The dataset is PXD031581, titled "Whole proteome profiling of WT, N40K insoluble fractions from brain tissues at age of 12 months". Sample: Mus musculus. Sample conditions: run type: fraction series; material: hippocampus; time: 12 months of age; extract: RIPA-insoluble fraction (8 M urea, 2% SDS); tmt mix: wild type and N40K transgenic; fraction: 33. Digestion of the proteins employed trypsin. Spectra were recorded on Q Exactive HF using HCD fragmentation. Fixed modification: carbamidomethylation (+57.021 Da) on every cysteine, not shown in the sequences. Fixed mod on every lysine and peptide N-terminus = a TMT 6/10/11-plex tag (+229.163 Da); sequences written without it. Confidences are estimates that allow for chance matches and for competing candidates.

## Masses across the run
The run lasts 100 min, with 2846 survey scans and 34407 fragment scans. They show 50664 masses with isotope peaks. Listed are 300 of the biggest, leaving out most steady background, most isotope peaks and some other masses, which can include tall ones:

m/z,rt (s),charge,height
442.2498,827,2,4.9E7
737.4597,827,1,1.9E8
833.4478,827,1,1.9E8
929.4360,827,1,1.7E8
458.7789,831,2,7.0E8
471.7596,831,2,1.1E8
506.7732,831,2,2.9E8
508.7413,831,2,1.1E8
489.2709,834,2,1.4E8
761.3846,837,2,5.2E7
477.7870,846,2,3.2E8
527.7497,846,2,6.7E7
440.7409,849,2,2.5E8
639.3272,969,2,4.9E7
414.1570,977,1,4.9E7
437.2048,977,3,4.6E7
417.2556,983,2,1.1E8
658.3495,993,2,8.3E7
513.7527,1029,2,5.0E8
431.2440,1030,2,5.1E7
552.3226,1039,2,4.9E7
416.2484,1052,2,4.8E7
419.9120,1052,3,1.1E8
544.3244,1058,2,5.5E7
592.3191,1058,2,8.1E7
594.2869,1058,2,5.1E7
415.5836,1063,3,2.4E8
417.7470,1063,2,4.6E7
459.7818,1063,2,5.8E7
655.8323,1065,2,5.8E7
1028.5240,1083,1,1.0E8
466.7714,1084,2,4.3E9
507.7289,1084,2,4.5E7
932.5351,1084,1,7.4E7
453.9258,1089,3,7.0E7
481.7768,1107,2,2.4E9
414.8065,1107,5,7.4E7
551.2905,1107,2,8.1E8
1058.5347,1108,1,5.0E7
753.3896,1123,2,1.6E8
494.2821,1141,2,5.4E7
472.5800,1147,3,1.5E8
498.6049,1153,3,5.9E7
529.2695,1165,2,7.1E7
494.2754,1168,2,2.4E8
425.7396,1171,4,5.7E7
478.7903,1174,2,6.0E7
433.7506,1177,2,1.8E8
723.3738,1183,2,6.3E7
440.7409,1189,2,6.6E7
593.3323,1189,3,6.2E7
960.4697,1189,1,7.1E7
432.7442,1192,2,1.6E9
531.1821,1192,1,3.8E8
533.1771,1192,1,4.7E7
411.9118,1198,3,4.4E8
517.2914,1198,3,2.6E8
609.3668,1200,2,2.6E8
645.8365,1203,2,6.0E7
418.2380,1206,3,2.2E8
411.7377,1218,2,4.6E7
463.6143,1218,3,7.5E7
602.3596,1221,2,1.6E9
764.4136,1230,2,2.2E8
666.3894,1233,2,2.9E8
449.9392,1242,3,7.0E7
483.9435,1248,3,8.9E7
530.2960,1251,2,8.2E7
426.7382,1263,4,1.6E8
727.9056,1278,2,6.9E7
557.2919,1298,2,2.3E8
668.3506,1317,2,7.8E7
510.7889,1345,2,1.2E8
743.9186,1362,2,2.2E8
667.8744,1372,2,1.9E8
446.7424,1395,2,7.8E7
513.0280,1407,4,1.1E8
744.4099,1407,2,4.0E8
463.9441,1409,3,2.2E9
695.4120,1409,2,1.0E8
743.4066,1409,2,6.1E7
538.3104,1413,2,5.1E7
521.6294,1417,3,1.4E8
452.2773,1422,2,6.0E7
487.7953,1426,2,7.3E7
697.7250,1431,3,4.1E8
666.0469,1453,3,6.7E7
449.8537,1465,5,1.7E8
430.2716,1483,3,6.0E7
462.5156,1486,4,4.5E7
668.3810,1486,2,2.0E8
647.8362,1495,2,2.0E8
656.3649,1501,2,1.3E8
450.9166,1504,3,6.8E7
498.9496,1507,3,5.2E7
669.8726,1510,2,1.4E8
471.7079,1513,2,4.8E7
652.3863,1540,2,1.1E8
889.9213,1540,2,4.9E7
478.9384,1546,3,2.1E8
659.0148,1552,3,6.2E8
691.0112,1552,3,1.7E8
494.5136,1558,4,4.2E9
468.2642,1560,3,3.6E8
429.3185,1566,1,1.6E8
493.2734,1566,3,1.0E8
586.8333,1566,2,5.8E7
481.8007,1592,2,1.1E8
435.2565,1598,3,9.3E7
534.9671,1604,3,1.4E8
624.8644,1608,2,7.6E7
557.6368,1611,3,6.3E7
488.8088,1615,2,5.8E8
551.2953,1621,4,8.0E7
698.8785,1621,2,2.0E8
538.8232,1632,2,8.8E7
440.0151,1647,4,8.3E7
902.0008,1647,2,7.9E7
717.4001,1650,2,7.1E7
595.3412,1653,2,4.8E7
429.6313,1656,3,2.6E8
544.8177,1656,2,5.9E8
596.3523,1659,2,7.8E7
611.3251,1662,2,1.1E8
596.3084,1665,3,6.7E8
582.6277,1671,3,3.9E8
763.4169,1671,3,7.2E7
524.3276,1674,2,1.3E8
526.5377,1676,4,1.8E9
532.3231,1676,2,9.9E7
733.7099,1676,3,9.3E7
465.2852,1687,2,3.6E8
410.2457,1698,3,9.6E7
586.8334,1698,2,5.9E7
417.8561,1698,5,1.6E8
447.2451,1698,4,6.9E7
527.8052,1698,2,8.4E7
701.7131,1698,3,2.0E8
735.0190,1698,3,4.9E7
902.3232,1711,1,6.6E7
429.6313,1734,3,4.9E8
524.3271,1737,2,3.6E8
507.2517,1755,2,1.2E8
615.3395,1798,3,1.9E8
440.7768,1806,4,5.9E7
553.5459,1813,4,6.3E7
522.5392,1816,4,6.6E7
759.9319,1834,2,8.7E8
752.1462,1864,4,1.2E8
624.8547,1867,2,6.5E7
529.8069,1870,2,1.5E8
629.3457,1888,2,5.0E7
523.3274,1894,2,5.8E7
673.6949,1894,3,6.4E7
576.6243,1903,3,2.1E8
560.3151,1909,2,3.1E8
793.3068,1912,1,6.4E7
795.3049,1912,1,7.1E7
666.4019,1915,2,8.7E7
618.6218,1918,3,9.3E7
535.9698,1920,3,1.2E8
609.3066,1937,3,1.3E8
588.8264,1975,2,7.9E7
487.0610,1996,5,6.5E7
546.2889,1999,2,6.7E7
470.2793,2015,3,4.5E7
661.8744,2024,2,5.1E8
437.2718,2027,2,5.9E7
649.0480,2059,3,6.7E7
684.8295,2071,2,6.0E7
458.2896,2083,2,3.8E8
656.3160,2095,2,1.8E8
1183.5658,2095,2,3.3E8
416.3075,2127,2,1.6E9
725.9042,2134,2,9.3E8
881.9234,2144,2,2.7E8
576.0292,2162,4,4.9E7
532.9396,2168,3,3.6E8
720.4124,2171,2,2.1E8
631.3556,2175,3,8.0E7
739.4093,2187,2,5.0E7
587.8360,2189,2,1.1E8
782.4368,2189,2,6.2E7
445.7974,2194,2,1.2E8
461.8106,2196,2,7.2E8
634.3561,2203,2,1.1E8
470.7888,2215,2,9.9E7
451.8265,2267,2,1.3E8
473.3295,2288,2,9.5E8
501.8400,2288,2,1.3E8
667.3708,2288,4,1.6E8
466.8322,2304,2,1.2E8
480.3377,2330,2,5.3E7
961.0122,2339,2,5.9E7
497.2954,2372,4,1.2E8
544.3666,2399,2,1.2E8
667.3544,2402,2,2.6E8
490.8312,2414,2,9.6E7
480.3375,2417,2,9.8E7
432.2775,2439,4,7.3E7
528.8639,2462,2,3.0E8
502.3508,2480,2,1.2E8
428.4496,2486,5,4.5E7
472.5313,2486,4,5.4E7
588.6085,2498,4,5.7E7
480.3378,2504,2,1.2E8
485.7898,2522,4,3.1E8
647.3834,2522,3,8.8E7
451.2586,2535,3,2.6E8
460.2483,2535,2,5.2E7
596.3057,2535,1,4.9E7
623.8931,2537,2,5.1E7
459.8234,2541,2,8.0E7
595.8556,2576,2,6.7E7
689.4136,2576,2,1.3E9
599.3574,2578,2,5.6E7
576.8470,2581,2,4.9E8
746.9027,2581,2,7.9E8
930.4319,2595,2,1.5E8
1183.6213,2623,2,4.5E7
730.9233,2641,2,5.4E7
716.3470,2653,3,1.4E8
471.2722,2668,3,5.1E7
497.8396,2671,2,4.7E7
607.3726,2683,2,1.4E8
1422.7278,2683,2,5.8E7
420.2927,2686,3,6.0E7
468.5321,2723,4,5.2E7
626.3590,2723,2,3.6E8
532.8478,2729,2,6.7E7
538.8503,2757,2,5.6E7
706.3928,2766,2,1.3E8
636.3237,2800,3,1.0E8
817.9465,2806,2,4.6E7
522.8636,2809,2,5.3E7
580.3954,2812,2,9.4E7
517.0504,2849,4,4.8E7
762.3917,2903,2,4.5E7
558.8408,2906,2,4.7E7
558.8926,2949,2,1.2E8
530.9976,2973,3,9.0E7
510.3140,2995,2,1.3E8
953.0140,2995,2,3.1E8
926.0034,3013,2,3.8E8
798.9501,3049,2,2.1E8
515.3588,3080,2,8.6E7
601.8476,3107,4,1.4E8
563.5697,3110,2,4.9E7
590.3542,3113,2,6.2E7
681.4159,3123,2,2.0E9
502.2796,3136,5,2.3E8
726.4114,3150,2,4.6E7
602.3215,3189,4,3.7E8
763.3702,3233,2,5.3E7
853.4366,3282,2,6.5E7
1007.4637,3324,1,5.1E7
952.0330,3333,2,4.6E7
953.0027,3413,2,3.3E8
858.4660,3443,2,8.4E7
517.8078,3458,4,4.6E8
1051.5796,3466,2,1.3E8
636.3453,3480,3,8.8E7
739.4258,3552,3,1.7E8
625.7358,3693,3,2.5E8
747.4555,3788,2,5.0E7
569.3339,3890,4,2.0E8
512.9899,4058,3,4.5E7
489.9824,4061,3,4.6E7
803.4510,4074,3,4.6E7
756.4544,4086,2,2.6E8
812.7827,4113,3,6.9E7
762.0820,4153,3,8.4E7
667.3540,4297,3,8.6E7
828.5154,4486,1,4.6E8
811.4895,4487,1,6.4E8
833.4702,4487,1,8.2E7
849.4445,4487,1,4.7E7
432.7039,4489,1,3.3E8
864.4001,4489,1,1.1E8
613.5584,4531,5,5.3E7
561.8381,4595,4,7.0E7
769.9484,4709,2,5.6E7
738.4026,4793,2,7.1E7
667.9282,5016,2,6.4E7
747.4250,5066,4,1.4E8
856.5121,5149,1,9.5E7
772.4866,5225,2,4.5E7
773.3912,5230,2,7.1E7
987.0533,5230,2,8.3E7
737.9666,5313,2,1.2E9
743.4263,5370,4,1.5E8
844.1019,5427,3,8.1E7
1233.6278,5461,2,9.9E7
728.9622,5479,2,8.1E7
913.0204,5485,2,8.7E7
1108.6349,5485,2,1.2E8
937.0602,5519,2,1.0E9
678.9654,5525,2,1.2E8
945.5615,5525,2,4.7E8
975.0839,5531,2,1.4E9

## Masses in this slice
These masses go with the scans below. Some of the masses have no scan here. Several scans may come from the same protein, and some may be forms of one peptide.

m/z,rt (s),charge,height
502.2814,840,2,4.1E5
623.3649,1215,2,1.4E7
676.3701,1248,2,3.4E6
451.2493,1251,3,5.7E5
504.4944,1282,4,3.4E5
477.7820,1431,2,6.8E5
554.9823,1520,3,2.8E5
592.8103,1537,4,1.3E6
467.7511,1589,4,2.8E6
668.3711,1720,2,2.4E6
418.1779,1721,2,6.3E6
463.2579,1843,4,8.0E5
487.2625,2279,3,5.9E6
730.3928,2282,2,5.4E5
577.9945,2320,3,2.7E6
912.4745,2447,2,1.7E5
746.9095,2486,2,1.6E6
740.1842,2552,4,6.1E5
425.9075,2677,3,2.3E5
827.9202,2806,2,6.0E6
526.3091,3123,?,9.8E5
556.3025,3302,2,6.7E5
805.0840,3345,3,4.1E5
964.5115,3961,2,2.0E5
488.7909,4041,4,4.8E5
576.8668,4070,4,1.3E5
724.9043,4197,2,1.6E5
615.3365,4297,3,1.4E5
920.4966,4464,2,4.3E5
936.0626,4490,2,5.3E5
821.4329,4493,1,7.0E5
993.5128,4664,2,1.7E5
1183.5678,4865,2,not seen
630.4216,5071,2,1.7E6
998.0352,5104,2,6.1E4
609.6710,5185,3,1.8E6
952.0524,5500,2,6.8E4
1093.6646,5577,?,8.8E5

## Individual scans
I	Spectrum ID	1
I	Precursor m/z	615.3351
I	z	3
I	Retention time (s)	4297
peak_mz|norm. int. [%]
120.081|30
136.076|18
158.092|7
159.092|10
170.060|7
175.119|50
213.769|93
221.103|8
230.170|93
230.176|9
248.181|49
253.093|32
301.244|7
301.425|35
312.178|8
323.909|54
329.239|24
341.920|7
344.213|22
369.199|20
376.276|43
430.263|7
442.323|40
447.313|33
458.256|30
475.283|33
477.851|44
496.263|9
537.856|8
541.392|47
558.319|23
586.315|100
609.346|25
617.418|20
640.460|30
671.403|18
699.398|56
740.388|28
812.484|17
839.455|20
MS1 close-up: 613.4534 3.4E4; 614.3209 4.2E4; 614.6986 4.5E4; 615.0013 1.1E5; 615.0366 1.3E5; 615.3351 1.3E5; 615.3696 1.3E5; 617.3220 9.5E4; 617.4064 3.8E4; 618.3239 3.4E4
Peptide candidates:
1) NNQLLQVM[+15.9949]LTMHR isolated at M+1 (0.80)
2) NNQLLQVMLTM[+15.9949]HR isolated at M+1 (0.20)
The fragments leave the site open.
From: RAS guanyl-releasing protein 1 (Rasgrp1, Q9Z1S3)
Peaks accounted for, taking the likeliest candidate:
- 158.092: y1-NH3+
- 175.119: y1+
- 230.170: cleaved tag
- 312.178: y2+
- 344.213: b1+
- 430.263: a2+
- 458.256: b2+
- 558.319: a3+
- 586.315: b3+
- 671.403: a4+
- 699.398: b4+
- 740.388: y6-CH4SO+
- 812.484: b5+
- 839.455: y7-CH4SO+

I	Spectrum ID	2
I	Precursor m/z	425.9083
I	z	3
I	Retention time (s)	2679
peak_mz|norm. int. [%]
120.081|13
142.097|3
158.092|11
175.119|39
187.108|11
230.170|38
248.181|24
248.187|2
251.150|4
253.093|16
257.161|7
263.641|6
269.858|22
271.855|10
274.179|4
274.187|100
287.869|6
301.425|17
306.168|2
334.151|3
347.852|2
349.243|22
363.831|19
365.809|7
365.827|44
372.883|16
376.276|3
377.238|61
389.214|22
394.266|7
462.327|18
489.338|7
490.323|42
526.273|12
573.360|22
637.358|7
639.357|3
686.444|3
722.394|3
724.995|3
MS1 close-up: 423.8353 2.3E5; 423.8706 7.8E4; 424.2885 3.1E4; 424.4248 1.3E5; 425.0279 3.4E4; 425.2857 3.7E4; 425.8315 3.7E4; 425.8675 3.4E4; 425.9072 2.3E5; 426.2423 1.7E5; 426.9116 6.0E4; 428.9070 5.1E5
Peptide candidates:
1) FIM[+15.9949]LHDVR (0.99)
From: Trafficking protein particle complex subunit 2 (Trappc2, Q9CQP2)
Peaks accounted for:
- 120.081: imm. F
- 158.092: y1-NH3+
- 175.119: y1+
- 230.170: cleaved tag
- 251.150: internal-LH
- 253.093: internal-HD
- 257.161: y2-NH3+
- 263.641: y4++
- 274.187: y2+
- 349.243: a1+
- 377.238: b1+
- 389.214: y3+
- 462.327: a2+
- 490.323: b2+
- 526.273: y4+
- 573.360: b3-CH4SO+
- 637.358: b3+
- 639.357: y5+
- 686.444: b4-CH4SO+
- 722.394: y6-CH4SO+

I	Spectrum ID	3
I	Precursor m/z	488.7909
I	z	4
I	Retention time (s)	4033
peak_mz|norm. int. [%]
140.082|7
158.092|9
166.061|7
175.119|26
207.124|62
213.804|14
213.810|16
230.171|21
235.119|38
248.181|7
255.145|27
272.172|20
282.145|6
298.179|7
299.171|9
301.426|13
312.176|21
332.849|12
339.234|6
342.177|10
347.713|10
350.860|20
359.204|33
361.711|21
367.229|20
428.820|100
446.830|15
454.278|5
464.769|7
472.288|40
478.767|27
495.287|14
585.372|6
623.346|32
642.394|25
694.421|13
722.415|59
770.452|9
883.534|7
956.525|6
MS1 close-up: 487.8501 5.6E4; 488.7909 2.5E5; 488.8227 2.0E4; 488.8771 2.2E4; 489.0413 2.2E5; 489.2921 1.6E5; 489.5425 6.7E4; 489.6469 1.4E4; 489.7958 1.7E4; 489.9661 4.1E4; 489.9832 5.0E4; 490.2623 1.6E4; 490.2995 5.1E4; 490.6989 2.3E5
Peptide candidates:
1) HQQVPHILQGLLSPR (0.99)
From: Serine/threonine-protein kinase SIK3 (Sik3, Q6P4S6)
Peaks accounted for:
- 158.092: y1-NH3+
- 175.119: y1+
- 207.124: internal-PH-CO
- 230.171: cleaved tag
- 235.119: internal-PH
- 255.145: y2-NH3+
- 272.172: y2+
- 299.171: internal-LQG
- 312.176: b3++
- 339.234: a1+
- 342.177: y3-NH3+
- 359.204: y3+
- 361.711: b4++
- 367.229: b1+
- 454.278: y4-H2O+
- 472.288: y4+
- 478.767: b6++
- 495.287: b2+
- 585.372: y5+
- 623.346: b3+
- 642.394: y6+
- 694.421: a4+
- 722.415: b4+
- 770.452: y7+
- 883.534: y8+
- 956.525: b6+

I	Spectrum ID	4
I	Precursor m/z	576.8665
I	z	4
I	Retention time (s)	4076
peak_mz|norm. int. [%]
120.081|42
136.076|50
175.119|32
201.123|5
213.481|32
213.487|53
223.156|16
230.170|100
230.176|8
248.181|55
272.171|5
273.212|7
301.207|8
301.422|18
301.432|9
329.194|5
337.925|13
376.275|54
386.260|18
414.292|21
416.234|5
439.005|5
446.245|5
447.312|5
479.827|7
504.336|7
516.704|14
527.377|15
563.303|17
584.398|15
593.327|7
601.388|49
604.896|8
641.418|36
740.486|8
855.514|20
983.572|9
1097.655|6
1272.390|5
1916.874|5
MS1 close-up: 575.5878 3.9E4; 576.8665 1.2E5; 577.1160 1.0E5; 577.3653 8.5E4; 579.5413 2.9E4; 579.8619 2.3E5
Peptide candidates:
1) AILGGVDQIHIKPGAK (0.99)
From: rRNA 2'-O-methyltransferase fibrillarin (Fbl, P35550)
Peaks accounted for:
- 230.170: cleaved tag
- 273.212: a1+
- 301.207: b1+
- 376.275: y1+
- 414.292: b2+
- 447.312: y2+
- 479.827: y5++
- 504.336: y3+
- 527.377: b3+
- 584.398: b4+
- 601.388: y4+
- 604.896: y7++
- 641.418: b5+
- 740.486: b6+
- 855.514: b7+
- 983.572: b8+

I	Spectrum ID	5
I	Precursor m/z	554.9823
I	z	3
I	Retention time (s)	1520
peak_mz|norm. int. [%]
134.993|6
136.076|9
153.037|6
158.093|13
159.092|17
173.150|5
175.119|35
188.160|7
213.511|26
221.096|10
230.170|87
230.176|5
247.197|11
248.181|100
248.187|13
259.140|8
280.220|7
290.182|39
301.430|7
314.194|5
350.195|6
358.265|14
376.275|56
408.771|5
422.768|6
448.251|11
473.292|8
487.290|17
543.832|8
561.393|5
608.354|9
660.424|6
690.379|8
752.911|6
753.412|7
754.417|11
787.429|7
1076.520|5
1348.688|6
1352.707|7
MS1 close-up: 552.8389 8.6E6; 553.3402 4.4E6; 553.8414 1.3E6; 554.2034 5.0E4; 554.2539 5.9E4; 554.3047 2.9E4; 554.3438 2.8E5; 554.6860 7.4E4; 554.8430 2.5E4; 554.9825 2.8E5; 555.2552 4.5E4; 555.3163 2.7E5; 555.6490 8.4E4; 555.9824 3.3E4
Peptide candidates:
1) KQEELETATR (0.90)
From: Glycerol-3-phosphate dehydrogenase, mitochondrial (Gpd2, Q64521)
Peaks accounted for:
- 158.093: y1-NH3+
- 175.119: y1+
- 230.170: cleaved tag
- 259.140: y2-NH3+
- 422.768: b3++
- 448.251: y4+
- 487.290: b4++
- 543.832: b5++
- 608.354: b6++
- 690.379: y6+
- 1076.520: y9+

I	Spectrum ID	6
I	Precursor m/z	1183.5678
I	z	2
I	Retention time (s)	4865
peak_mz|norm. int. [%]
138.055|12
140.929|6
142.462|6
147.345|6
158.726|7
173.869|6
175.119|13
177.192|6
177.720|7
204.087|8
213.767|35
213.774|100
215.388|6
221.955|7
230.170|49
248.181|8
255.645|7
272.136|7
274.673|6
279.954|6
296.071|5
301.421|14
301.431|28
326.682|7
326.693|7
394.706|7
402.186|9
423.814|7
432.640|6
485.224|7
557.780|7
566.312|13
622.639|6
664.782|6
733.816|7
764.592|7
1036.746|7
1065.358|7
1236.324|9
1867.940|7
Peptide candidates: not identified

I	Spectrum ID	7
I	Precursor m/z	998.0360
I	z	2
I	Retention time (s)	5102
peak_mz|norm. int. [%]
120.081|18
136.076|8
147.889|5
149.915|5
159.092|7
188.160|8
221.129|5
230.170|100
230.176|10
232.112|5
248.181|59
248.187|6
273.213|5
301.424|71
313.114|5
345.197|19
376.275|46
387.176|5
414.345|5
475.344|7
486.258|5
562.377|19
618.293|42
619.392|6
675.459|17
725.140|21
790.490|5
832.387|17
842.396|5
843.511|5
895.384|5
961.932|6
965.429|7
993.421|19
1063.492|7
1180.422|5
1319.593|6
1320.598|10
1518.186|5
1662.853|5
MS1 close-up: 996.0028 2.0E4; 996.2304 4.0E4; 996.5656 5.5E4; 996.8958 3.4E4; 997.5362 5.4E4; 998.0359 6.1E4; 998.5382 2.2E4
Peptide candidates:
1) DSADVDCVLDLSVK isolated at M+1 (0.99)
From: Zinc finger and BTB domain-containing protein 18 (Zbtb18, Q9WUK6)
Peaks accounted for:
- 230.170: cleaved tag
- 345.197: b1+
- 376.275: y1+
- 475.344: y2+
- 562.377: y3+
- 618.293: b4+
- 675.459: y4+
- 790.490: y5+
- 832.387: b6+
- 1319.593: b10+
- 1320.598: b10+ isotope

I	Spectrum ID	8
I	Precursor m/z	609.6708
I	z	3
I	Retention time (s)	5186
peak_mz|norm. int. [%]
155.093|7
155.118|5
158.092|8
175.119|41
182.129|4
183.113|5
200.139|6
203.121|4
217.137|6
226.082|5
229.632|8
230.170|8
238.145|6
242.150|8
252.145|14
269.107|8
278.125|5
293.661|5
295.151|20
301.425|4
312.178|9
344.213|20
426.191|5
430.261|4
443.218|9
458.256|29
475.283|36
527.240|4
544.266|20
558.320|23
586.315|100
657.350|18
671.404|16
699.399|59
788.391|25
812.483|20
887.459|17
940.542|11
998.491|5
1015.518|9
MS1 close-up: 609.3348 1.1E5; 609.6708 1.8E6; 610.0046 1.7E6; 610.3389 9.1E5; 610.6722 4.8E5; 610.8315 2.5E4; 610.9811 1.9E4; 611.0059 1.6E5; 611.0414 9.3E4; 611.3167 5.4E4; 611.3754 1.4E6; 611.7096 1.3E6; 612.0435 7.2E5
Peptide candidates:
1) NNQLLQVMLTMHR (0.99)
From: RAS guanyl-releasing protein 1 (Rasgrp1, Q9Z1S3)
Peaks accounted for:
- 158.092: y1-NH3+
- 175.119: y1+
- 230.170: cleaved tag
- 242.150: internal-QL
- 269.107: internal-MH
- 295.151: y2-NH3+
- 312.178: y2+
- 344.213: b1+
- 426.191: y3-NH3+
- 430.261: a2+
- 443.218: y3+
- 458.256: b2+
- 527.240: y4-NH3+
- 544.266: y4+
- 558.320: a3+
- 586.315: b3+
- 657.350: y5+
- 671.404: a4+
- 699.399: b4+
- 788.391: y6+
- 812.483: b5+
- 887.459: y7+
- 940.542: b6+
- 998.491: y8-NH3+
- 1015.518: y8+

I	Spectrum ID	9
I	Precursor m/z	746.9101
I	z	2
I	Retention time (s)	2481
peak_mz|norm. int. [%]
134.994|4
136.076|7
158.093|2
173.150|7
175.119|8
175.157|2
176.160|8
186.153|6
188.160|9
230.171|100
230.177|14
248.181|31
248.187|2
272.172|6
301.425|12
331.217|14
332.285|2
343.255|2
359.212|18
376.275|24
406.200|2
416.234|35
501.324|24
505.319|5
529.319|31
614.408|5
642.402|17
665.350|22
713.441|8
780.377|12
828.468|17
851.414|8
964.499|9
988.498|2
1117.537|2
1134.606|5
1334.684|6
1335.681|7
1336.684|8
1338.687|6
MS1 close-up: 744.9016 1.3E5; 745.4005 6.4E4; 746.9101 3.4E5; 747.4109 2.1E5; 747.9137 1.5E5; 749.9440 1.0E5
Peptide candidates:
1) EGILADCEK (0.99)
From: Solute carrier family 7 member 14 (Slc7a14, Q8BXR1)
Peaks accounted for:
- 230.171: cleaved tag
- 331.217: a1+
- 359.212: b1+
- 376.275: y1+
- 416.234: b2+
- 501.324: a3+
- 505.319: y2+
- 529.319: b3+
- 614.408: a4+
- 642.402: b4+
- 665.350: y3+
- 713.441: b5+
- 780.377: y4+
- 828.468: b6+
- 851.414: y5+
- 964.499: y6+
- 988.498: b7+
- 1117.537: b8+
- 1134.606: y8+

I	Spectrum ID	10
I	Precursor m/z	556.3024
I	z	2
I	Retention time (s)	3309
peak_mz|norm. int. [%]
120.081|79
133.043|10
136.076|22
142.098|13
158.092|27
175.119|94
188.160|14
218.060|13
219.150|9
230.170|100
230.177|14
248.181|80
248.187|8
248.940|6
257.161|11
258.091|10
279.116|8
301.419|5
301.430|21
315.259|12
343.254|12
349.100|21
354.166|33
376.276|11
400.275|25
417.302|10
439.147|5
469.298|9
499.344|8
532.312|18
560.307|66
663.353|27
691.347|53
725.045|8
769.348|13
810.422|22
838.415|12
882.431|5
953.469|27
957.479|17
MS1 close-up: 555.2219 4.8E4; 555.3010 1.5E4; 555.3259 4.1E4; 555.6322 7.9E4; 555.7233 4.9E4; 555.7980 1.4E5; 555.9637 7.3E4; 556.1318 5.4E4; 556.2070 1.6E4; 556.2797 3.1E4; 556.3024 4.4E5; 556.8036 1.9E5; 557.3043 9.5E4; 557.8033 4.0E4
Peptide candidates:
1) LGCMFVR (0.99)
From: Alpha/beta hydrolase domain-containing protein 17C (Abhd17c, Q8VCV1)
Peaks accounted for:
- 120.081: imm. F
- 133.043: imm. C(cam)
- 158.092: y1-NH3+
- 175.119: y1+
- 218.060: internal-GC
- 230.170: cleaved tag
- 257.161: y2-NH3+
- 279.116: internal-MF
- 315.259: a1+
- 343.254: b1+
- 349.100: internal-GCM
- 400.275: b2+
- 439.147: internal-CMF
- 532.312: a3+
- 560.307: b3+
- 663.353: a4+
- 691.347: b4+
- 769.348: y6+
- 810.422: a5+
- 838.415: b5+

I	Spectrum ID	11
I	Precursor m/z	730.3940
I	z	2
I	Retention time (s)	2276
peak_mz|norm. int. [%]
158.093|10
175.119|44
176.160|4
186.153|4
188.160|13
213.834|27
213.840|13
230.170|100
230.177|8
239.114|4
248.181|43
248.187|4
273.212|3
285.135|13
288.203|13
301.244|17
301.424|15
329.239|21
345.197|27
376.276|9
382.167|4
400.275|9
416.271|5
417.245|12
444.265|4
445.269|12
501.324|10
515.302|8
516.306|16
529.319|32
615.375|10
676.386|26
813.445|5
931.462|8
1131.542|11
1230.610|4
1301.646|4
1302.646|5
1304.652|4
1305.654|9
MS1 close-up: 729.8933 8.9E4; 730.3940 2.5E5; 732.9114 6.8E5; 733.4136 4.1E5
Peptide candidates:
1) VAEFHTELER (0.99)
From: 26S proteasome non-ATPase regulatory subunit 8 (Psmd8, Q3U617)
Peaks accounted for:
- 158.093: y1-NH3+
- 175.119: y1+
- 230.170: cleaved tag
- 301.244: a1+
- 329.239: b1+
- 400.275: b2+
- 417.245: y3+
- 501.324: a3+
- 529.319: b3+
- 676.386: b4+
- 813.445: b5+
- 931.462: y7+
- 1131.542: y9+

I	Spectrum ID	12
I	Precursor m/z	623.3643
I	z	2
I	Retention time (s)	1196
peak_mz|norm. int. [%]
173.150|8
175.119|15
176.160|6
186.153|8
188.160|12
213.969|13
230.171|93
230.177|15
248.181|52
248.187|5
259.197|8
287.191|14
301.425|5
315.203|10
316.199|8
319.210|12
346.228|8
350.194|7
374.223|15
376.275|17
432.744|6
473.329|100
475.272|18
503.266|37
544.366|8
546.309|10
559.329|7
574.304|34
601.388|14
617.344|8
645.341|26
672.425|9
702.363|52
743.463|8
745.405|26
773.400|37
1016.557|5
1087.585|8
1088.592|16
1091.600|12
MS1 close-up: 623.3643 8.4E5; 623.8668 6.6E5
Peptide candidates:
1) GSEAAGAPK (0.99)
From: Surfeit locus protein 6 (Surf6, P70279)
Peaks accounted for:
- 230.171: cleaved tag
- 259.197: a1+
- 287.191: b1+
- 346.228: a2+
- 374.223: b2+
- 376.275: y1+
- 473.329: y2+
- 475.272: a3+
- 503.266: b3+
- 544.366: y3+
- 546.309: a4+
- 574.304: b4+
- 601.388: y4+
- 617.344: a5+
- 645.341: b5+
- 672.425: y5+
- 702.363: b6+
- 743.463: y6+
- 745.405: a7+
- 773.400: b7+

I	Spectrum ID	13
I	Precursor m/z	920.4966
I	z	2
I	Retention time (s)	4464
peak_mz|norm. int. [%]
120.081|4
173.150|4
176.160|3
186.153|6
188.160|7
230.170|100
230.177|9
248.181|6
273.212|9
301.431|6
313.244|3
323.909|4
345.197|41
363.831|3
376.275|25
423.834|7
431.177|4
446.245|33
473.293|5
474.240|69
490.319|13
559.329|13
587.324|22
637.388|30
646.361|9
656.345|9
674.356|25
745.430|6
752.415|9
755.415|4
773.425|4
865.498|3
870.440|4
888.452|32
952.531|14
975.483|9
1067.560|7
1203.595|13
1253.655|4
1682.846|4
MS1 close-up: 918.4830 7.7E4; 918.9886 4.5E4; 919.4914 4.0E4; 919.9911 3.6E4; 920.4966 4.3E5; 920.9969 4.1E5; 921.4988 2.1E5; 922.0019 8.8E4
Peptide candidates:
1) DEISVDSLDFNK (0.99)
From: Serine/threonine-protein phosphatase 2A 55 kDa regulatory subunit B alpha isoform (Ppp2r2a, Q6P1F6) (or a close relative)
Peaks accounted for:
- 120.081: imm. F
- 230.170: cleaved tag
- 345.197: b1+
- 376.275: y1+
- 431.177: internal-DSLD
- 446.245: a2+
- 473.293: y2-NH3+
- 474.240: b2+
- 490.319: y2+
- 559.329: a3+
- 587.324: b3+
- 637.388: y3+
- 646.361: a4+
- 656.345: b4-H2O+
- 674.356: b4+
- 745.430: a5+
- 752.415: y4+
- 755.415: b5-H2O+
- 773.425: b5+
- 865.498: y5+
- 870.440: b6-H2O+
- 888.452: b6+
- 952.531: y6+
- 975.483: b7+
- 1067.560: y7+
- 1203.595: b9+
- 1253.655: y9+

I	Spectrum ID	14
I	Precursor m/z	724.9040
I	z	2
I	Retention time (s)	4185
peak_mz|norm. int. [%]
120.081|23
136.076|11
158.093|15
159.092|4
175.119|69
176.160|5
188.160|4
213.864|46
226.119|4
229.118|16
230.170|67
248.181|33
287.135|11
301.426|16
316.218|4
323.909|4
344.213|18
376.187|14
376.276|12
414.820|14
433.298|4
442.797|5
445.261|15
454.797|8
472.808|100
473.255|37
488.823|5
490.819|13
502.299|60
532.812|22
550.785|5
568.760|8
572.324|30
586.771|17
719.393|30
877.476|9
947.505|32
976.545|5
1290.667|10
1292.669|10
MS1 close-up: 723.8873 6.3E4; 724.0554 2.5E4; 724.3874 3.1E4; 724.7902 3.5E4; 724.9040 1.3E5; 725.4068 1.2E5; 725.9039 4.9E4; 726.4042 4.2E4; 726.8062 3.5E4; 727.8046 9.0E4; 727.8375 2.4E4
Peptide candidates:
1) NEVFLDVVER (0.99)
From: AP-4 complex subunit mu-1 (Ap4m1, Q9JKC7)
Peaks accounted for:
- 120.081: imm. F
- 158.093: y1-NH3+
- 175.119: y1+
- 229.118: internal-EV
- 230.170: cleaved tag
- 287.135: y2-NH3+
- 316.218: a1+
- 344.213: b1+
- 376.187: internal-EVF
- 445.261: a2+
- 473.255: b2+
- 502.299: y4+
- 572.324: b3+
- 719.393: b4+
- 877.476: y7+
- 947.505: b6+
- 976.545: y8+

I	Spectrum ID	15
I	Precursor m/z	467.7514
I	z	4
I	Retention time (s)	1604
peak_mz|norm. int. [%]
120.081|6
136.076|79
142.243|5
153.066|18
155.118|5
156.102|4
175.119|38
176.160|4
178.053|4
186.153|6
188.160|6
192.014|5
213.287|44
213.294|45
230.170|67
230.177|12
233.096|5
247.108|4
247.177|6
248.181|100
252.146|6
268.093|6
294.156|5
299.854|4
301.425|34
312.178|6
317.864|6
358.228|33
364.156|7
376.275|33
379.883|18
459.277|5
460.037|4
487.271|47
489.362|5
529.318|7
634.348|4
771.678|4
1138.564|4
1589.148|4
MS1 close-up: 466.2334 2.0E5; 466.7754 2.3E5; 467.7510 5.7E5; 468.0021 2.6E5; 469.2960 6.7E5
Peptide candidates: no reliable match

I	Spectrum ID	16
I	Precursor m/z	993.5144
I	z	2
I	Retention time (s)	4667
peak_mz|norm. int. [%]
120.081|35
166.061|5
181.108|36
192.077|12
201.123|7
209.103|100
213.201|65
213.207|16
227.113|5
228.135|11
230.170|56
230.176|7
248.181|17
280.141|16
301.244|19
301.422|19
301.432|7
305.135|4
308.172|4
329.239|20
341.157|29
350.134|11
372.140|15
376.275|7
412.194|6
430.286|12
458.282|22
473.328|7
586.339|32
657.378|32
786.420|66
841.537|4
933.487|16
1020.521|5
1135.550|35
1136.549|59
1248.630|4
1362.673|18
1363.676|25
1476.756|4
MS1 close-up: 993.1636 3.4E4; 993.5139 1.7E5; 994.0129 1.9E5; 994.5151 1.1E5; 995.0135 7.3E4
Peptide candidates:
1) VEQAEFSDLNLVAHAN (0.99)
From: Synapsin-1 (Syn1, O88935)
Peaks accounted for:
- 120.081: imm. F
- 181.108: internal-AH-CO
- 209.103: internal-AH
- 228.135: internal-LN
- 230.170: cleaved tag
- 280.141: internal-AHA
- 301.244: a1+
- 308.172: internal-VAH
- 329.239: b1+
- 341.157: y3+
- 350.134: internal-FSD
- 412.194: y4+
- 430.286: a2+
- 458.282: b2+
- 586.339: b3+
- 657.378: b4+
- 786.420: b5+
- 933.487: b6+
- 1020.521: b7+
- 1135.550: b8+
- 1248.630: b9+
- 1362.673: b10+
- 1363.676: b10+ isotope

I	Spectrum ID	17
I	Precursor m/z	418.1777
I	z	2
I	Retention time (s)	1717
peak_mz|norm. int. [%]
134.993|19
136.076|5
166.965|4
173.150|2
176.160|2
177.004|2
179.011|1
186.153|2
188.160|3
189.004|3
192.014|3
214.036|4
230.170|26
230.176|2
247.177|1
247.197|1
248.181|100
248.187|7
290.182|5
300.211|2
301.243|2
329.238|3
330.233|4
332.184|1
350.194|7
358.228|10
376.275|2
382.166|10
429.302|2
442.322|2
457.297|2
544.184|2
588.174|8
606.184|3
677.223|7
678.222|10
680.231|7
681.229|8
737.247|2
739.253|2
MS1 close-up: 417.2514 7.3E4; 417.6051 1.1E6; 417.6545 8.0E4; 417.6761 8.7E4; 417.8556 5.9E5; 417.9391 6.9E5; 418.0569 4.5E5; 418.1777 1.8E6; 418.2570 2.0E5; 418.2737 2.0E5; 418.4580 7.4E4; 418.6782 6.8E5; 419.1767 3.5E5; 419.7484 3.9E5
Peptide candidates: unidentified

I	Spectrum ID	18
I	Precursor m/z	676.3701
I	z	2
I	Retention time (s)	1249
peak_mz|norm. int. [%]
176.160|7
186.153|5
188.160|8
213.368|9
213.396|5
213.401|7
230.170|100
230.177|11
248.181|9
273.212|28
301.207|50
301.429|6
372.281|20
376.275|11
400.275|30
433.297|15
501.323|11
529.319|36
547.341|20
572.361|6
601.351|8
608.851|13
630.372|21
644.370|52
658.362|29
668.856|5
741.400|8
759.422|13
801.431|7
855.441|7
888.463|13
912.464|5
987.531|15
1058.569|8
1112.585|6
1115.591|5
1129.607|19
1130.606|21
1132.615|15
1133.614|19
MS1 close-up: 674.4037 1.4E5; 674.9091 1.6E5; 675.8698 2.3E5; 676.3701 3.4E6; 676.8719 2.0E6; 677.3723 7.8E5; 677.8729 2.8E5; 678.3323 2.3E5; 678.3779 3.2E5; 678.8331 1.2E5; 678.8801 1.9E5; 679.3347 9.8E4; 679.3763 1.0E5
Peptide candidates:
1) AVEEM[+15.9949]NGK (0.99)
From: a variant or close relative of Polyadenylate-binding protein 1 (Pabpc1, P29341)
Peaks accounted for:
- 230.170: cleaved tag
- 273.212: a1+
- 301.207: b1+
- 372.281: a2+
- 376.275: y1+
- 400.275: b2+
- 433.297: y2+
- 501.323: a3+
- 529.319: b3+
- 547.341: y3+
- 644.370: prec-CH4SO++
- 658.362: b4+
- 741.400: b5-CH4SO+
- 759.422: y5-CH4SO+
- 855.441: b6-CH4SO+
- 888.463: y6-CH4SO+
- 912.464: b7-CH4SO+
- 987.531: y7-CH4SO+

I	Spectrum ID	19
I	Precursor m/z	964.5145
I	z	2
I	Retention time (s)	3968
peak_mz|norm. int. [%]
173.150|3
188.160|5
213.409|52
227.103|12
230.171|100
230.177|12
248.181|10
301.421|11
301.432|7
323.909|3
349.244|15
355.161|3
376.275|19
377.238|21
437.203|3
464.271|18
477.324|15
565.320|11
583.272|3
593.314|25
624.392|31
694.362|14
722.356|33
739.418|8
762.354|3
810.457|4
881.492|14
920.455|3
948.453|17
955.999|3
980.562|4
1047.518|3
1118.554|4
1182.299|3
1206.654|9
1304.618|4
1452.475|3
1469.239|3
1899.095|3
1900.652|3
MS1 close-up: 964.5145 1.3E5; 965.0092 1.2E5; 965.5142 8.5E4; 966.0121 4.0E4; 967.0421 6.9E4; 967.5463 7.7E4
Peptide candidates:
1) FSEEPEVAAN[+0.9840]FTK (0.99)
From: Nucleolar protein 56 (Nop56, Q9D6Z1)
Peaks accounted for:
- 227.103: internal-EP
- 230.171: cleaved tag
- 349.244: a1+
- 376.275: y1+
- 377.238: b1+
- 464.271: b2+
- 477.324: y2+
- 565.320: a3+
- 583.272: internal-PEVAAN[+0.9840]
- 593.314: b3+
- 624.392: y3+
- 694.362: a4+
- 722.356: b4+
- 739.418: y4+
- 810.457: y5+
- 881.492: y6+
- 920.455: a6+
- 948.453: b6+
- 955.999: prec-NH3++
- 980.562: y7+
- 1047.518: b7+
- 1118.554: b8+
- 1206.654: y9+
- 1304.618: b10+

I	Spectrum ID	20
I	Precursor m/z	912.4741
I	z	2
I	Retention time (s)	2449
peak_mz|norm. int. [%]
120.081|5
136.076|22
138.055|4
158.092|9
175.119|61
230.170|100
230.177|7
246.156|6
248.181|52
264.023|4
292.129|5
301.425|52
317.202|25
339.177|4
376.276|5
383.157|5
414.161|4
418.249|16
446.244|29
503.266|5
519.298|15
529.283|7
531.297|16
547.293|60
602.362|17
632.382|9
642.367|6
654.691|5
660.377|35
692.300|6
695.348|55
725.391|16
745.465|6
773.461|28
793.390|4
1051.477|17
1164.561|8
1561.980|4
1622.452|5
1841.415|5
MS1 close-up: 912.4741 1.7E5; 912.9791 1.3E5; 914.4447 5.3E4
Peptide candidates:
1) SETILPSGDGTYQAR (0.99)
From: MHC class I-like protein MILL2 (Mill2, Q8HWE5)
Peaks accounted for:
- 136.076: imm. Y
- 158.092: y1-NH3+
- 175.119: y1+
- 230.170: cleaved tag
- 246.156: y2+
- 292.129: internal-YQ
- 317.202: b1+
- 414.161: internal-PSGDG
- 418.249: a2+
- 446.244: b2+
- 519.298: a3+
- 529.283: b3-H2O+
- 547.293: b3+
- 632.382: a4+
- 642.367: b4-H2O+
- 660.377: b4+
- 695.348: y6+
- 745.465: a5+
- 773.461: b5+
- 1051.477: y10+
- 1164.561: y11+

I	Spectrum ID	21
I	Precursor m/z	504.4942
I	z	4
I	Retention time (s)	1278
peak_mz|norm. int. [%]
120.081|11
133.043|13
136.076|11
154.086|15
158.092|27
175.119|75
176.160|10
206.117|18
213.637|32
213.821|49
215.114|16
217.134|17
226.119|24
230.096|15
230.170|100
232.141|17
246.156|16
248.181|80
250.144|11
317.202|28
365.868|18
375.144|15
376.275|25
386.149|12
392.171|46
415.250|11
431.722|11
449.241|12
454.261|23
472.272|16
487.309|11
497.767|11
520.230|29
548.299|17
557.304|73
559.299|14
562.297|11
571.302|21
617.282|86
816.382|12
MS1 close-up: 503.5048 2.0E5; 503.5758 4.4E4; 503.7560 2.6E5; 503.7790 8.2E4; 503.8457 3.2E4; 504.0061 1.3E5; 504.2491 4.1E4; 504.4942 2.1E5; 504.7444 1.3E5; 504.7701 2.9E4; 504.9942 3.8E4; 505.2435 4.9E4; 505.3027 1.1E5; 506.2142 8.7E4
Peptide candidates:
1) SHTGERPFPCPQCGR (0.99)
From: Zinc finger protein 672 (Znf672, Q99LH4)
Peaks accounted for:
- 120.081: imm. F
- 133.043: imm. C(cam)
- 158.092: y1-NH3+
- 175.119: y1+
- 215.114: y2-NH3+
- 226.119: internal-PQ
- 230.170: cleaved tag
- 232.141: y2+
- 317.202: b1+
- 375.144: y3-NH3+
- 386.149: internal-CPQ
- 392.171: y3+
- 449.241: b6++
- 454.261: b2+
- 497.767: b7++
- 520.230: y4+
- 562.297: b8-H2O++
- 571.302: b8++
- 617.282: y5+

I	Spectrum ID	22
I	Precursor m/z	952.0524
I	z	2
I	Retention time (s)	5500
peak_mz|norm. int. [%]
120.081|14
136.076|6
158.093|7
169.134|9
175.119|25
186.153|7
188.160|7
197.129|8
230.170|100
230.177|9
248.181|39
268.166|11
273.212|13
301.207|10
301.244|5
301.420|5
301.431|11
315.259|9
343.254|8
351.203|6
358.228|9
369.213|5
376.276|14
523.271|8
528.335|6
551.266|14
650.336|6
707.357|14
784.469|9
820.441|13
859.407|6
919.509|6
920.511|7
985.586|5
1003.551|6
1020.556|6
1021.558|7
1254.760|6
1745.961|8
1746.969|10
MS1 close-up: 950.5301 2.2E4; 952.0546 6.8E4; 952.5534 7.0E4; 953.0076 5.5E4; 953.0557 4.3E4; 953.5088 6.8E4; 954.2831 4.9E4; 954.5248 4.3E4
Peptide candidates:
1) AGYEGLVTVPVATLAGR (0.75)
Peaks accounted for:
- 136.076: imm. Y
- 158.093: y1-NH3+
- 175.119: y1+
- 230.170: cleaved tag
- 268.166: internal-PVA
- 273.212: a1+
- 301.207: b1+
- 358.228: b2+
- 369.213: internal-PVAT
- 650.336: b4+
- 707.357: b5+
- 784.469: y8+
- 820.441: b6+
- 919.509: b7+
- 920.511: b7+ isotope
- 1020.556: b8+
- 1021.558: b8+ isotope

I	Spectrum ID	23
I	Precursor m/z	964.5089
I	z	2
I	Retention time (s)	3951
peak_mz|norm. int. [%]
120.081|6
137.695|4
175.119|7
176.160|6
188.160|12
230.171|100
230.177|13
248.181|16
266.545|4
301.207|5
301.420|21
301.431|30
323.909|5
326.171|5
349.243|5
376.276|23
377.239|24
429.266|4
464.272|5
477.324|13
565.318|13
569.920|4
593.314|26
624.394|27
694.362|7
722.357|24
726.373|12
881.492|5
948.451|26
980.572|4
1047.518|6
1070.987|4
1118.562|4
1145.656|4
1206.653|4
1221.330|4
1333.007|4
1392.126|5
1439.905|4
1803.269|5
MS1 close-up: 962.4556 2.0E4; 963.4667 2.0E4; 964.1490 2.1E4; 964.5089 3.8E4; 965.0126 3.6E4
The same precursor as scan 19 and at about the same time. The peaks in common include scan 19's b7+, b8+, y1+, y2+, y3+, y6+, y7+ and y9+.
Peptide candidates:
1) FSEEPEVAAN[+0.9840]FTK (0.98)
From: Nucleolar protein 56 (Nop56, Q9D6Z1)
Peaks accounted for:
- 120.081: imm. F
- 230.171: cleaved tag
- 326.171: internal-PEV
- 349.243: a1+
- 376.276: y1+
- 377.239: b1+
- 464.272: b2+
- 477.324: y2+
- 565.318: a3+
- 593.314: b3+
- 624.394: y3+
- 694.362: a4+
- 722.357: b4+
- 881.492: y6+
- 948.451: b6+
- 980.572: y7+
- 1047.518: b7+
- 1118.562: b8+
- 1206.653: y9+

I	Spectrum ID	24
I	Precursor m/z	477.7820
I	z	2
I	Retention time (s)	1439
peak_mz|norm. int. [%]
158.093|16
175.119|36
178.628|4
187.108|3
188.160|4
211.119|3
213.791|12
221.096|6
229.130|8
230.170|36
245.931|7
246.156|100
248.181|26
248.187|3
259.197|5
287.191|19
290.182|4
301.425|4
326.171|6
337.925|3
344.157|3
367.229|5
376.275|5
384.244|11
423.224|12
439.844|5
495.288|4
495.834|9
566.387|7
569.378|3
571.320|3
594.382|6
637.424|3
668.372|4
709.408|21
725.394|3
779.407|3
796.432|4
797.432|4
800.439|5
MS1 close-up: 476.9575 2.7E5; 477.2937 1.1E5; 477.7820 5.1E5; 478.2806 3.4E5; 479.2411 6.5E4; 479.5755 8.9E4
Peptide candidates:
1) GPPLDAR (0.99)
From: Cleavage stimulation factor subunit 2 (Cstf2, Q8BIQ5)
Peaks accounted for:
- 158.093: y1-NH3+
- 175.119: y1+
- 229.130: y2-NH3+
- 230.170: cleaved tag
- 246.156: y2+
- 259.197: a1+
- 287.191: b1+
- 326.171: internal-PLD
- 344.157: y3-NH3+
- 384.244: b2+
- 423.224: internal-PPLD
- 566.387: a4+
- 571.320: y5+
- 594.382: b4+
- 668.372: y6+
- 709.408: b5+

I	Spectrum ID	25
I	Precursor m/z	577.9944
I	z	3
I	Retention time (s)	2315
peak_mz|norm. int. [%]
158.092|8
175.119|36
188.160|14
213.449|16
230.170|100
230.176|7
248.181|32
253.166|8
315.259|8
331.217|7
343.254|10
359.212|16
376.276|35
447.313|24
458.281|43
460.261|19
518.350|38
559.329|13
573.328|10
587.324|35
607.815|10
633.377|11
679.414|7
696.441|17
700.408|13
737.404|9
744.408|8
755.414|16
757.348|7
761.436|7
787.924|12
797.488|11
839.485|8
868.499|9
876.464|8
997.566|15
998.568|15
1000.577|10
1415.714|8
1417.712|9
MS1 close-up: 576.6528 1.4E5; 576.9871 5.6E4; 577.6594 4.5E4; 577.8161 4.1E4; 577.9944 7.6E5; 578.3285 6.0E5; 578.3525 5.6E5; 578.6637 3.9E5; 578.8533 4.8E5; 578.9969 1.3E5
Peptide candidates:
1) LDELRDQDAAK (0.99)
From: Surfeit locus protein 6 (Surf6, P70279)
Peaks accounted for:
- 230.170: cleaved tag
- 315.259: a1+
- 343.254: b1+
- 376.276: y1+
- 447.313: y2+
- 458.281: b2+
- 518.350: y3+
- 559.329: a3+
- 573.328: y8++
- 587.324: b3+
- 607.815: b8++
- 633.377: y4+
- 700.408: b4+
- 744.408: y5-NH3+
- 761.436: y5+
- 839.485: b5-NH3+
- 876.464: y6+

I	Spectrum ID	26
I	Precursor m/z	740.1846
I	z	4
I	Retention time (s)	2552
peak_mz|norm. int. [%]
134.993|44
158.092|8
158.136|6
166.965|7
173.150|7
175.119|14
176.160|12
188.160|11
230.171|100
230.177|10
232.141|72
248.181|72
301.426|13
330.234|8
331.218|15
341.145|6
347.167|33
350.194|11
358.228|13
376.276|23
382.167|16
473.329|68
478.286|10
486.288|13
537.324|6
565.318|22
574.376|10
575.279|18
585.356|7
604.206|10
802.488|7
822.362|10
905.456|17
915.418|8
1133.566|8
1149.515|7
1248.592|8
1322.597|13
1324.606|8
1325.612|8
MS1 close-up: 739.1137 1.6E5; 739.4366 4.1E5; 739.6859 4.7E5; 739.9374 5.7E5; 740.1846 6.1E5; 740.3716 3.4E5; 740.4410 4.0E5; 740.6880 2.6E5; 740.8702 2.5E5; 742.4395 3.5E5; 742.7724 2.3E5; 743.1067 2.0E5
Peptide candidates:
1) QQVAEAEKKEEPVEVTPK isolated at M+2 (0.90)
From: Surfeit locus protein 6 (Surf6, P70279)
Peaks accounted for:
- 230.171: cleaved tag
- 330.234: a1+
- 358.228: b1+
- 376.276: y1+
- 473.329: y2+
- 486.288: b2+
- 574.376: y3+
- 585.356: b3+
- 802.488: y5+

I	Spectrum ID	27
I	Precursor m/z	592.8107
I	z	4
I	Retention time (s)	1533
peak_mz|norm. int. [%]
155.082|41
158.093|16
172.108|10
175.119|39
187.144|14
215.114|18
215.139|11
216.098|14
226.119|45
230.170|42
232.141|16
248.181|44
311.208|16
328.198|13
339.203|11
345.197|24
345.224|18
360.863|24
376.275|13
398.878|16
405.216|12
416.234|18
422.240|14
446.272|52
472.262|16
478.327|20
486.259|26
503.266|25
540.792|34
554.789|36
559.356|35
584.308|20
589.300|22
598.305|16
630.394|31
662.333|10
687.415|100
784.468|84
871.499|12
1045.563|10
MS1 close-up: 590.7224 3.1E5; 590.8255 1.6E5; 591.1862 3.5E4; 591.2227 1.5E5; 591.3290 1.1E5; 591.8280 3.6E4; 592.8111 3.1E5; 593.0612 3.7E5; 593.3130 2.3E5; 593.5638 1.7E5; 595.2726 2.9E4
Peptide candidates:
1) DASPGR[+14.0157]GSHSQSSSPGALTLGR (0.85)
From: Synapsin-1 (Syn1, O88935)
Peaks accounted for:
- 155.082: internal-PG
- 158.093: y1-NH3+
- 175.119: y1+
- 187.144: internal-LT-CO
- 215.114: y2-NH3+
- 215.139: internal-LT
- 216.098: internal-SQ
- 226.119: internal-PGA
- 230.170: cleaved tag
- 232.141: y2+
- 328.198: y3-NH3+
- 339.203: internal-PGAL
- 345.197: b1+
- 345.224: y3+
- 416.234: b2+
- 446.272: y4+
- 486.259: b8++
- 503.266: b3+
- 554.789: b9++
- 559.356: y5+
- 589.300: b10-H2O++
- 598.305: b10++
- 630.394: y6+
- 662.333: b11++
- 687.415: y7+
- 784.468: y8+
- 871.499: y9+
- 1045.563: y11+

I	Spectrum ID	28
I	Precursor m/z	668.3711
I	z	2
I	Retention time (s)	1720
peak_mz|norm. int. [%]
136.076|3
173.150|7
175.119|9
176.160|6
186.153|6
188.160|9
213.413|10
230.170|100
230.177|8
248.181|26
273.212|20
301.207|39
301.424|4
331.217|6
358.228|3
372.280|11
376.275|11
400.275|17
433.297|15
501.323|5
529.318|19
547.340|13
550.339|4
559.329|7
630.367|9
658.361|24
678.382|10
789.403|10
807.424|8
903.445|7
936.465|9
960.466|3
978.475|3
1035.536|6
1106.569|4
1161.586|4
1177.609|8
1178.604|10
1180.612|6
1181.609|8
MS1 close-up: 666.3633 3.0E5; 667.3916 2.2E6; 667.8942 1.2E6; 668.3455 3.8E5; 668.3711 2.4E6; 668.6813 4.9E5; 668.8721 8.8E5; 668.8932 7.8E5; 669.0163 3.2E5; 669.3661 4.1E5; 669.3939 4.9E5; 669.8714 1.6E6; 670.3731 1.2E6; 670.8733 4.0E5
Compared with scan 18, this peptide measures about 16.00 Da lighter. Shared peaks include that scan's b1+, b2+, b3+, b4+, y1+, y2+ and y3+.
Peptide candidates:
1) AVEEMNGK (0.99)
From: a variant or close relative of Polyadenylate-binding protein 1 (Pabpc1, P29341)
Peaks accounted for:
- 230.170: cleaved tag
- 273.212: a1+
- 301.207: b1+
- 372.280: a2+
- 376.275: y1+
- 400.275: b2+
- 433.297: y2+
- 501.323: a3+
- 529.318: b3+
- 547.340: y3+
- 630.367: a4+
- 658.361: b4+
- 678.382: y4+
- 789.403: b5+
- 807.424: y5+
- 903.445: b6+
- 936.465: y6+
- 960.466: b7+
- 1035.536: y7+

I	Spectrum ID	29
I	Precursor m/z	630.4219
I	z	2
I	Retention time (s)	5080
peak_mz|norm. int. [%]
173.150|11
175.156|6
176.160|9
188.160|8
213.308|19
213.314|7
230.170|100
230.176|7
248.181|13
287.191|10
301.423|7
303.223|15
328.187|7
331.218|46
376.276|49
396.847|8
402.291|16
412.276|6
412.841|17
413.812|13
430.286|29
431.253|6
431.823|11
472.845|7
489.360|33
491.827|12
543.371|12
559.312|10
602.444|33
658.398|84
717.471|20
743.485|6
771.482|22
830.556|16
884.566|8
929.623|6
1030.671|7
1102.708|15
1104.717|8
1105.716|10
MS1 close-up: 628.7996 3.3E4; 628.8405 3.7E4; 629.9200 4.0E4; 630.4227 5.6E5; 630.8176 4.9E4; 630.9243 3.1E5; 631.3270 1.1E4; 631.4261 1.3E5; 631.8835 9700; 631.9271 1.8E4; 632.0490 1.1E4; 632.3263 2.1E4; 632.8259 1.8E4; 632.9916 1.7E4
Peptide candidates:
1) TVLDILK (0.90)
2) TVLDLLK (0.05)
The I/L forms fit the peaks equally well.
From: Ankyrin repeat and sterile alpha motif domain-containing protein 1B (Anks1b, Q8BIZ1) (or a close relative)
Peaks accounted for, taking the likeliest candidate:
- 230.170: cleaved tag
- 303.223: a1+
- 328.187: internal-VLD
- 331.218: b1+
- 376.276: y1+
- 402.291: a2+
- 412.276: b2-H2O+
- 430.286: b2+
- 489.360: y2+
- 543.371: b3+
- 602.444: y3+
- 658.398: b4+
- 717.471: y4+
- 743.485: a5+
- 771.482: b5+
- 830.556: y5+
- 884.566: b6+
- 929.623: y6+

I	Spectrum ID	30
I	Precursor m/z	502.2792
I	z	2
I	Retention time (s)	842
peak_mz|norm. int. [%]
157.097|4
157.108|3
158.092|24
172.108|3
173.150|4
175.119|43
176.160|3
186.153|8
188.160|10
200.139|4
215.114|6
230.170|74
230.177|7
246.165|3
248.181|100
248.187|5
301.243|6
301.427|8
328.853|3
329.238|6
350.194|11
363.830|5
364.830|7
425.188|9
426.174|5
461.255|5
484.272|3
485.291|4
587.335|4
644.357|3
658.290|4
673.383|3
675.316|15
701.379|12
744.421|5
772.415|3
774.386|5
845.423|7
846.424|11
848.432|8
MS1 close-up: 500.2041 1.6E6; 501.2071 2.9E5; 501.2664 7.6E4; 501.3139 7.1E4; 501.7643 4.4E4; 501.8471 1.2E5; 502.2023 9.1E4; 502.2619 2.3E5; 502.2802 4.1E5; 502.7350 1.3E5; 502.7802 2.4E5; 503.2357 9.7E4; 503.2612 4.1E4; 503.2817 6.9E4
Peptide candidates:
1) VGGGSGGAGR (0.99)
From: Synapsin-1 (Syn1, O88935)
Peaks accounted for:
- 157.108: y1-H2O+
- 158.092: y1-NH3+
- 175.119: y1+
- 215.114: y2-NH3+
- 230.170: cleaved tag
- 301.243: a1+
- 329.238: b1+
- 587.335: b5+
- 644.357: b6+
- 658.290: y9-NH3+
- 673.383: a7+
- 675.316: y9+
- 701.379: b7+
- 744.421: a8+
- 772.415: b8+

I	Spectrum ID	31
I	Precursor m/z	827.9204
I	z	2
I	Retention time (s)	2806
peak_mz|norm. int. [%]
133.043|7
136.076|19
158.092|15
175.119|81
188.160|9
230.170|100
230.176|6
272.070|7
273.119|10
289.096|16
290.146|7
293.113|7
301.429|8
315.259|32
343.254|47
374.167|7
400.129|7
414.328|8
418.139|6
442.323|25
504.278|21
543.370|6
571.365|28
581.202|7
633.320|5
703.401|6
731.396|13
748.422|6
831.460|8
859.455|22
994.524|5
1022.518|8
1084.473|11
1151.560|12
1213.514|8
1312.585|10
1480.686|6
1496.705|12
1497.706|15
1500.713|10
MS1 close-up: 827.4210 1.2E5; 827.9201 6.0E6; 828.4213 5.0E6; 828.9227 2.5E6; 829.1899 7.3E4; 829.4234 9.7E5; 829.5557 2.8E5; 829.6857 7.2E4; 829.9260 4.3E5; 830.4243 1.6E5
Peptide candidates:
1) LVECQYELTDR (0.99)
From: ARF GTPase-activating protein GIT1 (Git1, Q68FF6)
Peaks accounted for:
- 133.043: imm. C(cam)
- 136.076: imm. Y
- 158.092: y1-NH3+
- 175.119: y1+
- 230.170: cleaved tag
- 273.119: y2-NH3+
- 289.096: internal-CQ
- 290.146: y2+
- 293.113: internal-YE
- 315.259: a1+
- 343.254: b1+
- 374.167: y3-NH3+
- 400.129: internal-ECQ-H2O
- 414.328: a2+
- 418.139: internal-ECQ
- 442.323: b2+
- 504.278: y4+
- 543.370: a3+
- 571.365: b3+
- 581.202: internal-ECQY
- 633.320: y5+
- 703.401: a4+
- 731.396: b4+
- 831.460: a5+
- 859.455: b5+
- 994.524: a6+
- 1022.518: b6+
- 1084.473: y8+
- 1151.560: b7+
- 1213.514: y9+
- 1312.585: y10+

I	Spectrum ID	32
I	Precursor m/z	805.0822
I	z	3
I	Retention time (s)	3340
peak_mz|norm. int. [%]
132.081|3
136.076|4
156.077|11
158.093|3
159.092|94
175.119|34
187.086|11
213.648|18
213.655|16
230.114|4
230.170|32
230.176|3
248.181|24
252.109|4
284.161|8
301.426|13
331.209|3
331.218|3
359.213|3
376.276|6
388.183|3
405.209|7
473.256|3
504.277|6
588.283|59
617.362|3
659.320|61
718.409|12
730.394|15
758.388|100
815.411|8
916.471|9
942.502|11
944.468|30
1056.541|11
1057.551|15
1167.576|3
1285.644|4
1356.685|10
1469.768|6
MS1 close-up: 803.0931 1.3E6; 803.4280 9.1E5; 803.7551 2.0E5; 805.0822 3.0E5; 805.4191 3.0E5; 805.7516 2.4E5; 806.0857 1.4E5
Peptide candidates:
1) ENDAVWLATQNHSTLVTER (0.99)
From: ARF GTPase-activating protein GIT1 (Git1, Q68FF6)
Peaks accounted for:
- 158.093: y1-NH3+
- 159.092: imm. W
- 175.119: y1+
- 230.114: internal-TQ
- 230.170: cleaved tag
- 252.109: internal-NH
- 331.218: a1+
- 359.213: b1+
- 388.183: y3-NH3+
- 405.209: y3+
- 473.256: b2+
- 504.277: y4+
- 588.283: b3+
- 617.362: y5+
- 659.320: b4+
- 718.409: y6+
- 730.394: a5+
- 758.388: b5+
- 916.471: a6+
- 942.502: y8+
- 944.468: b6+
- 1056.541: y9+
- 1057.551: b7+
- 1167.576: y10-NH3+
- 1285.644: y11+
- 1356.685: y12+
- 1469.768: y13+

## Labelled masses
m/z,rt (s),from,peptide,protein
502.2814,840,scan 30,VGGGSGGAGR,Syn1
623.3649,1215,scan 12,GSEAAGAPK,Surf6
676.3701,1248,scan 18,AVEEM[+15.9949]NGK,a variant or close relative of Pabpc1
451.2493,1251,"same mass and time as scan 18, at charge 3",AVEEM[+15.9949]NGK,a variant or close relative of Pabpc1
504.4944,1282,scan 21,SHTGERPFPCPQCGR,Znf672
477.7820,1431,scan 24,GPPLDAR,Cstf2
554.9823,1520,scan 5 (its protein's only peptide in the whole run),KQEELETATR,Gpd2 (rests on one peptide)
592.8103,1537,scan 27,DASPGR[+14.0157]GSHSQSSSPGALTLGR,Syn1
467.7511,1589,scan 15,not assigned,-
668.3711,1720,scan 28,AVEEMNGK,a variant or close relative of Pabpc1
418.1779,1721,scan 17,not assigned,-
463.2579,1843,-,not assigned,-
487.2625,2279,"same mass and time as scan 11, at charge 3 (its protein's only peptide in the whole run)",VAEFHTELER,Psmd8 (rests on one peptide)
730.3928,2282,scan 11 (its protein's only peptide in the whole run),VAEFHTELER,Psmd8 (rests on one peptide)
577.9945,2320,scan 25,LDELRDQDAAK,Surf6
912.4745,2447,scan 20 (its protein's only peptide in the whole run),SETILPSGDGTYQAR,Mill2 (rests on one peptide)
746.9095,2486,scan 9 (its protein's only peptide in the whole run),EGILADCEK,Slc7a14 (rests on one peptide)
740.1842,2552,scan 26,QQVAEAEKKEEPVEVTPK isolated at M+2,Surf6
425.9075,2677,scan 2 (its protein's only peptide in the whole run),FIM[+15.9949]LHDVR,Trappc2 (rests on one peptide)
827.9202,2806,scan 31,LVECQYELTDR,Git1
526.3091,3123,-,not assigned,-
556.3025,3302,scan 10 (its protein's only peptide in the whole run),LGCMFVR,Abhd17c (rests on one peptide)
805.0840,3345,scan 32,ENDAVWLATQNHSTLVTER,Git1
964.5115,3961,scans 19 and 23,FSEEPEVAAN[+0.9840]FTK,Nop56
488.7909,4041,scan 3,HQQVPHILQGLLSPR,Sik3
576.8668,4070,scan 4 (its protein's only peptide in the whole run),AILGGVDQIHIKPGAK,Fbl (rests on one peptide)
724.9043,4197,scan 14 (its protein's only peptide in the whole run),NEVFLDVVER,Ap4m1 (rests on one peptide)
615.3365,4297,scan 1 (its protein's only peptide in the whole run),NNQLLQVM[+15.9949]LTMHR isolated at M+1 (site uncertain),Rasgrp1 (rests on one peptide)
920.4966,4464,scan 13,DEISVDSLDFNK,Ppp2r2a (or a close relative)
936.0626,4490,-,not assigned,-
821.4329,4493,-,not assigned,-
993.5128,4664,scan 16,VEQAEFSDLNLVAHAN,Syn1
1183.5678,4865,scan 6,not assigned,-
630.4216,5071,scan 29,TVLDILK,Anks1b (or a close relative)
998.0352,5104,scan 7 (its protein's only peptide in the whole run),DSADVDCVLDLSVK isolated at M+1,Zbtb18 (rests on one peptide)
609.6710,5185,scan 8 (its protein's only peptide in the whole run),NNQLLQVMLTMHR,Rasgrp1 (rests on one peptide)
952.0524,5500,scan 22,AGYEGLVTVPVATLAGR (uncertain),-
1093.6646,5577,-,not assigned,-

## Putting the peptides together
- Scans 12, 25 and 26: 3 peptides of Surfeit locus protein 6 (Surf6, P70279). These scans cover residues 37-45, 164-181 and 244-254 of its 355 residues.
- Scans 16, 27 and 30: 3 peptides of Synapsin-1 (Syn1, O88935). These scans cover residues 99-108, 143-158 and 425-446 of its 706 residues.
- Scans 31 and 32: 2 peptides of ARF GTPase-activating protein GIT1 (Git1, Q68FF6). These scans cover residues 219-229 and 300-318 of its 770 residues.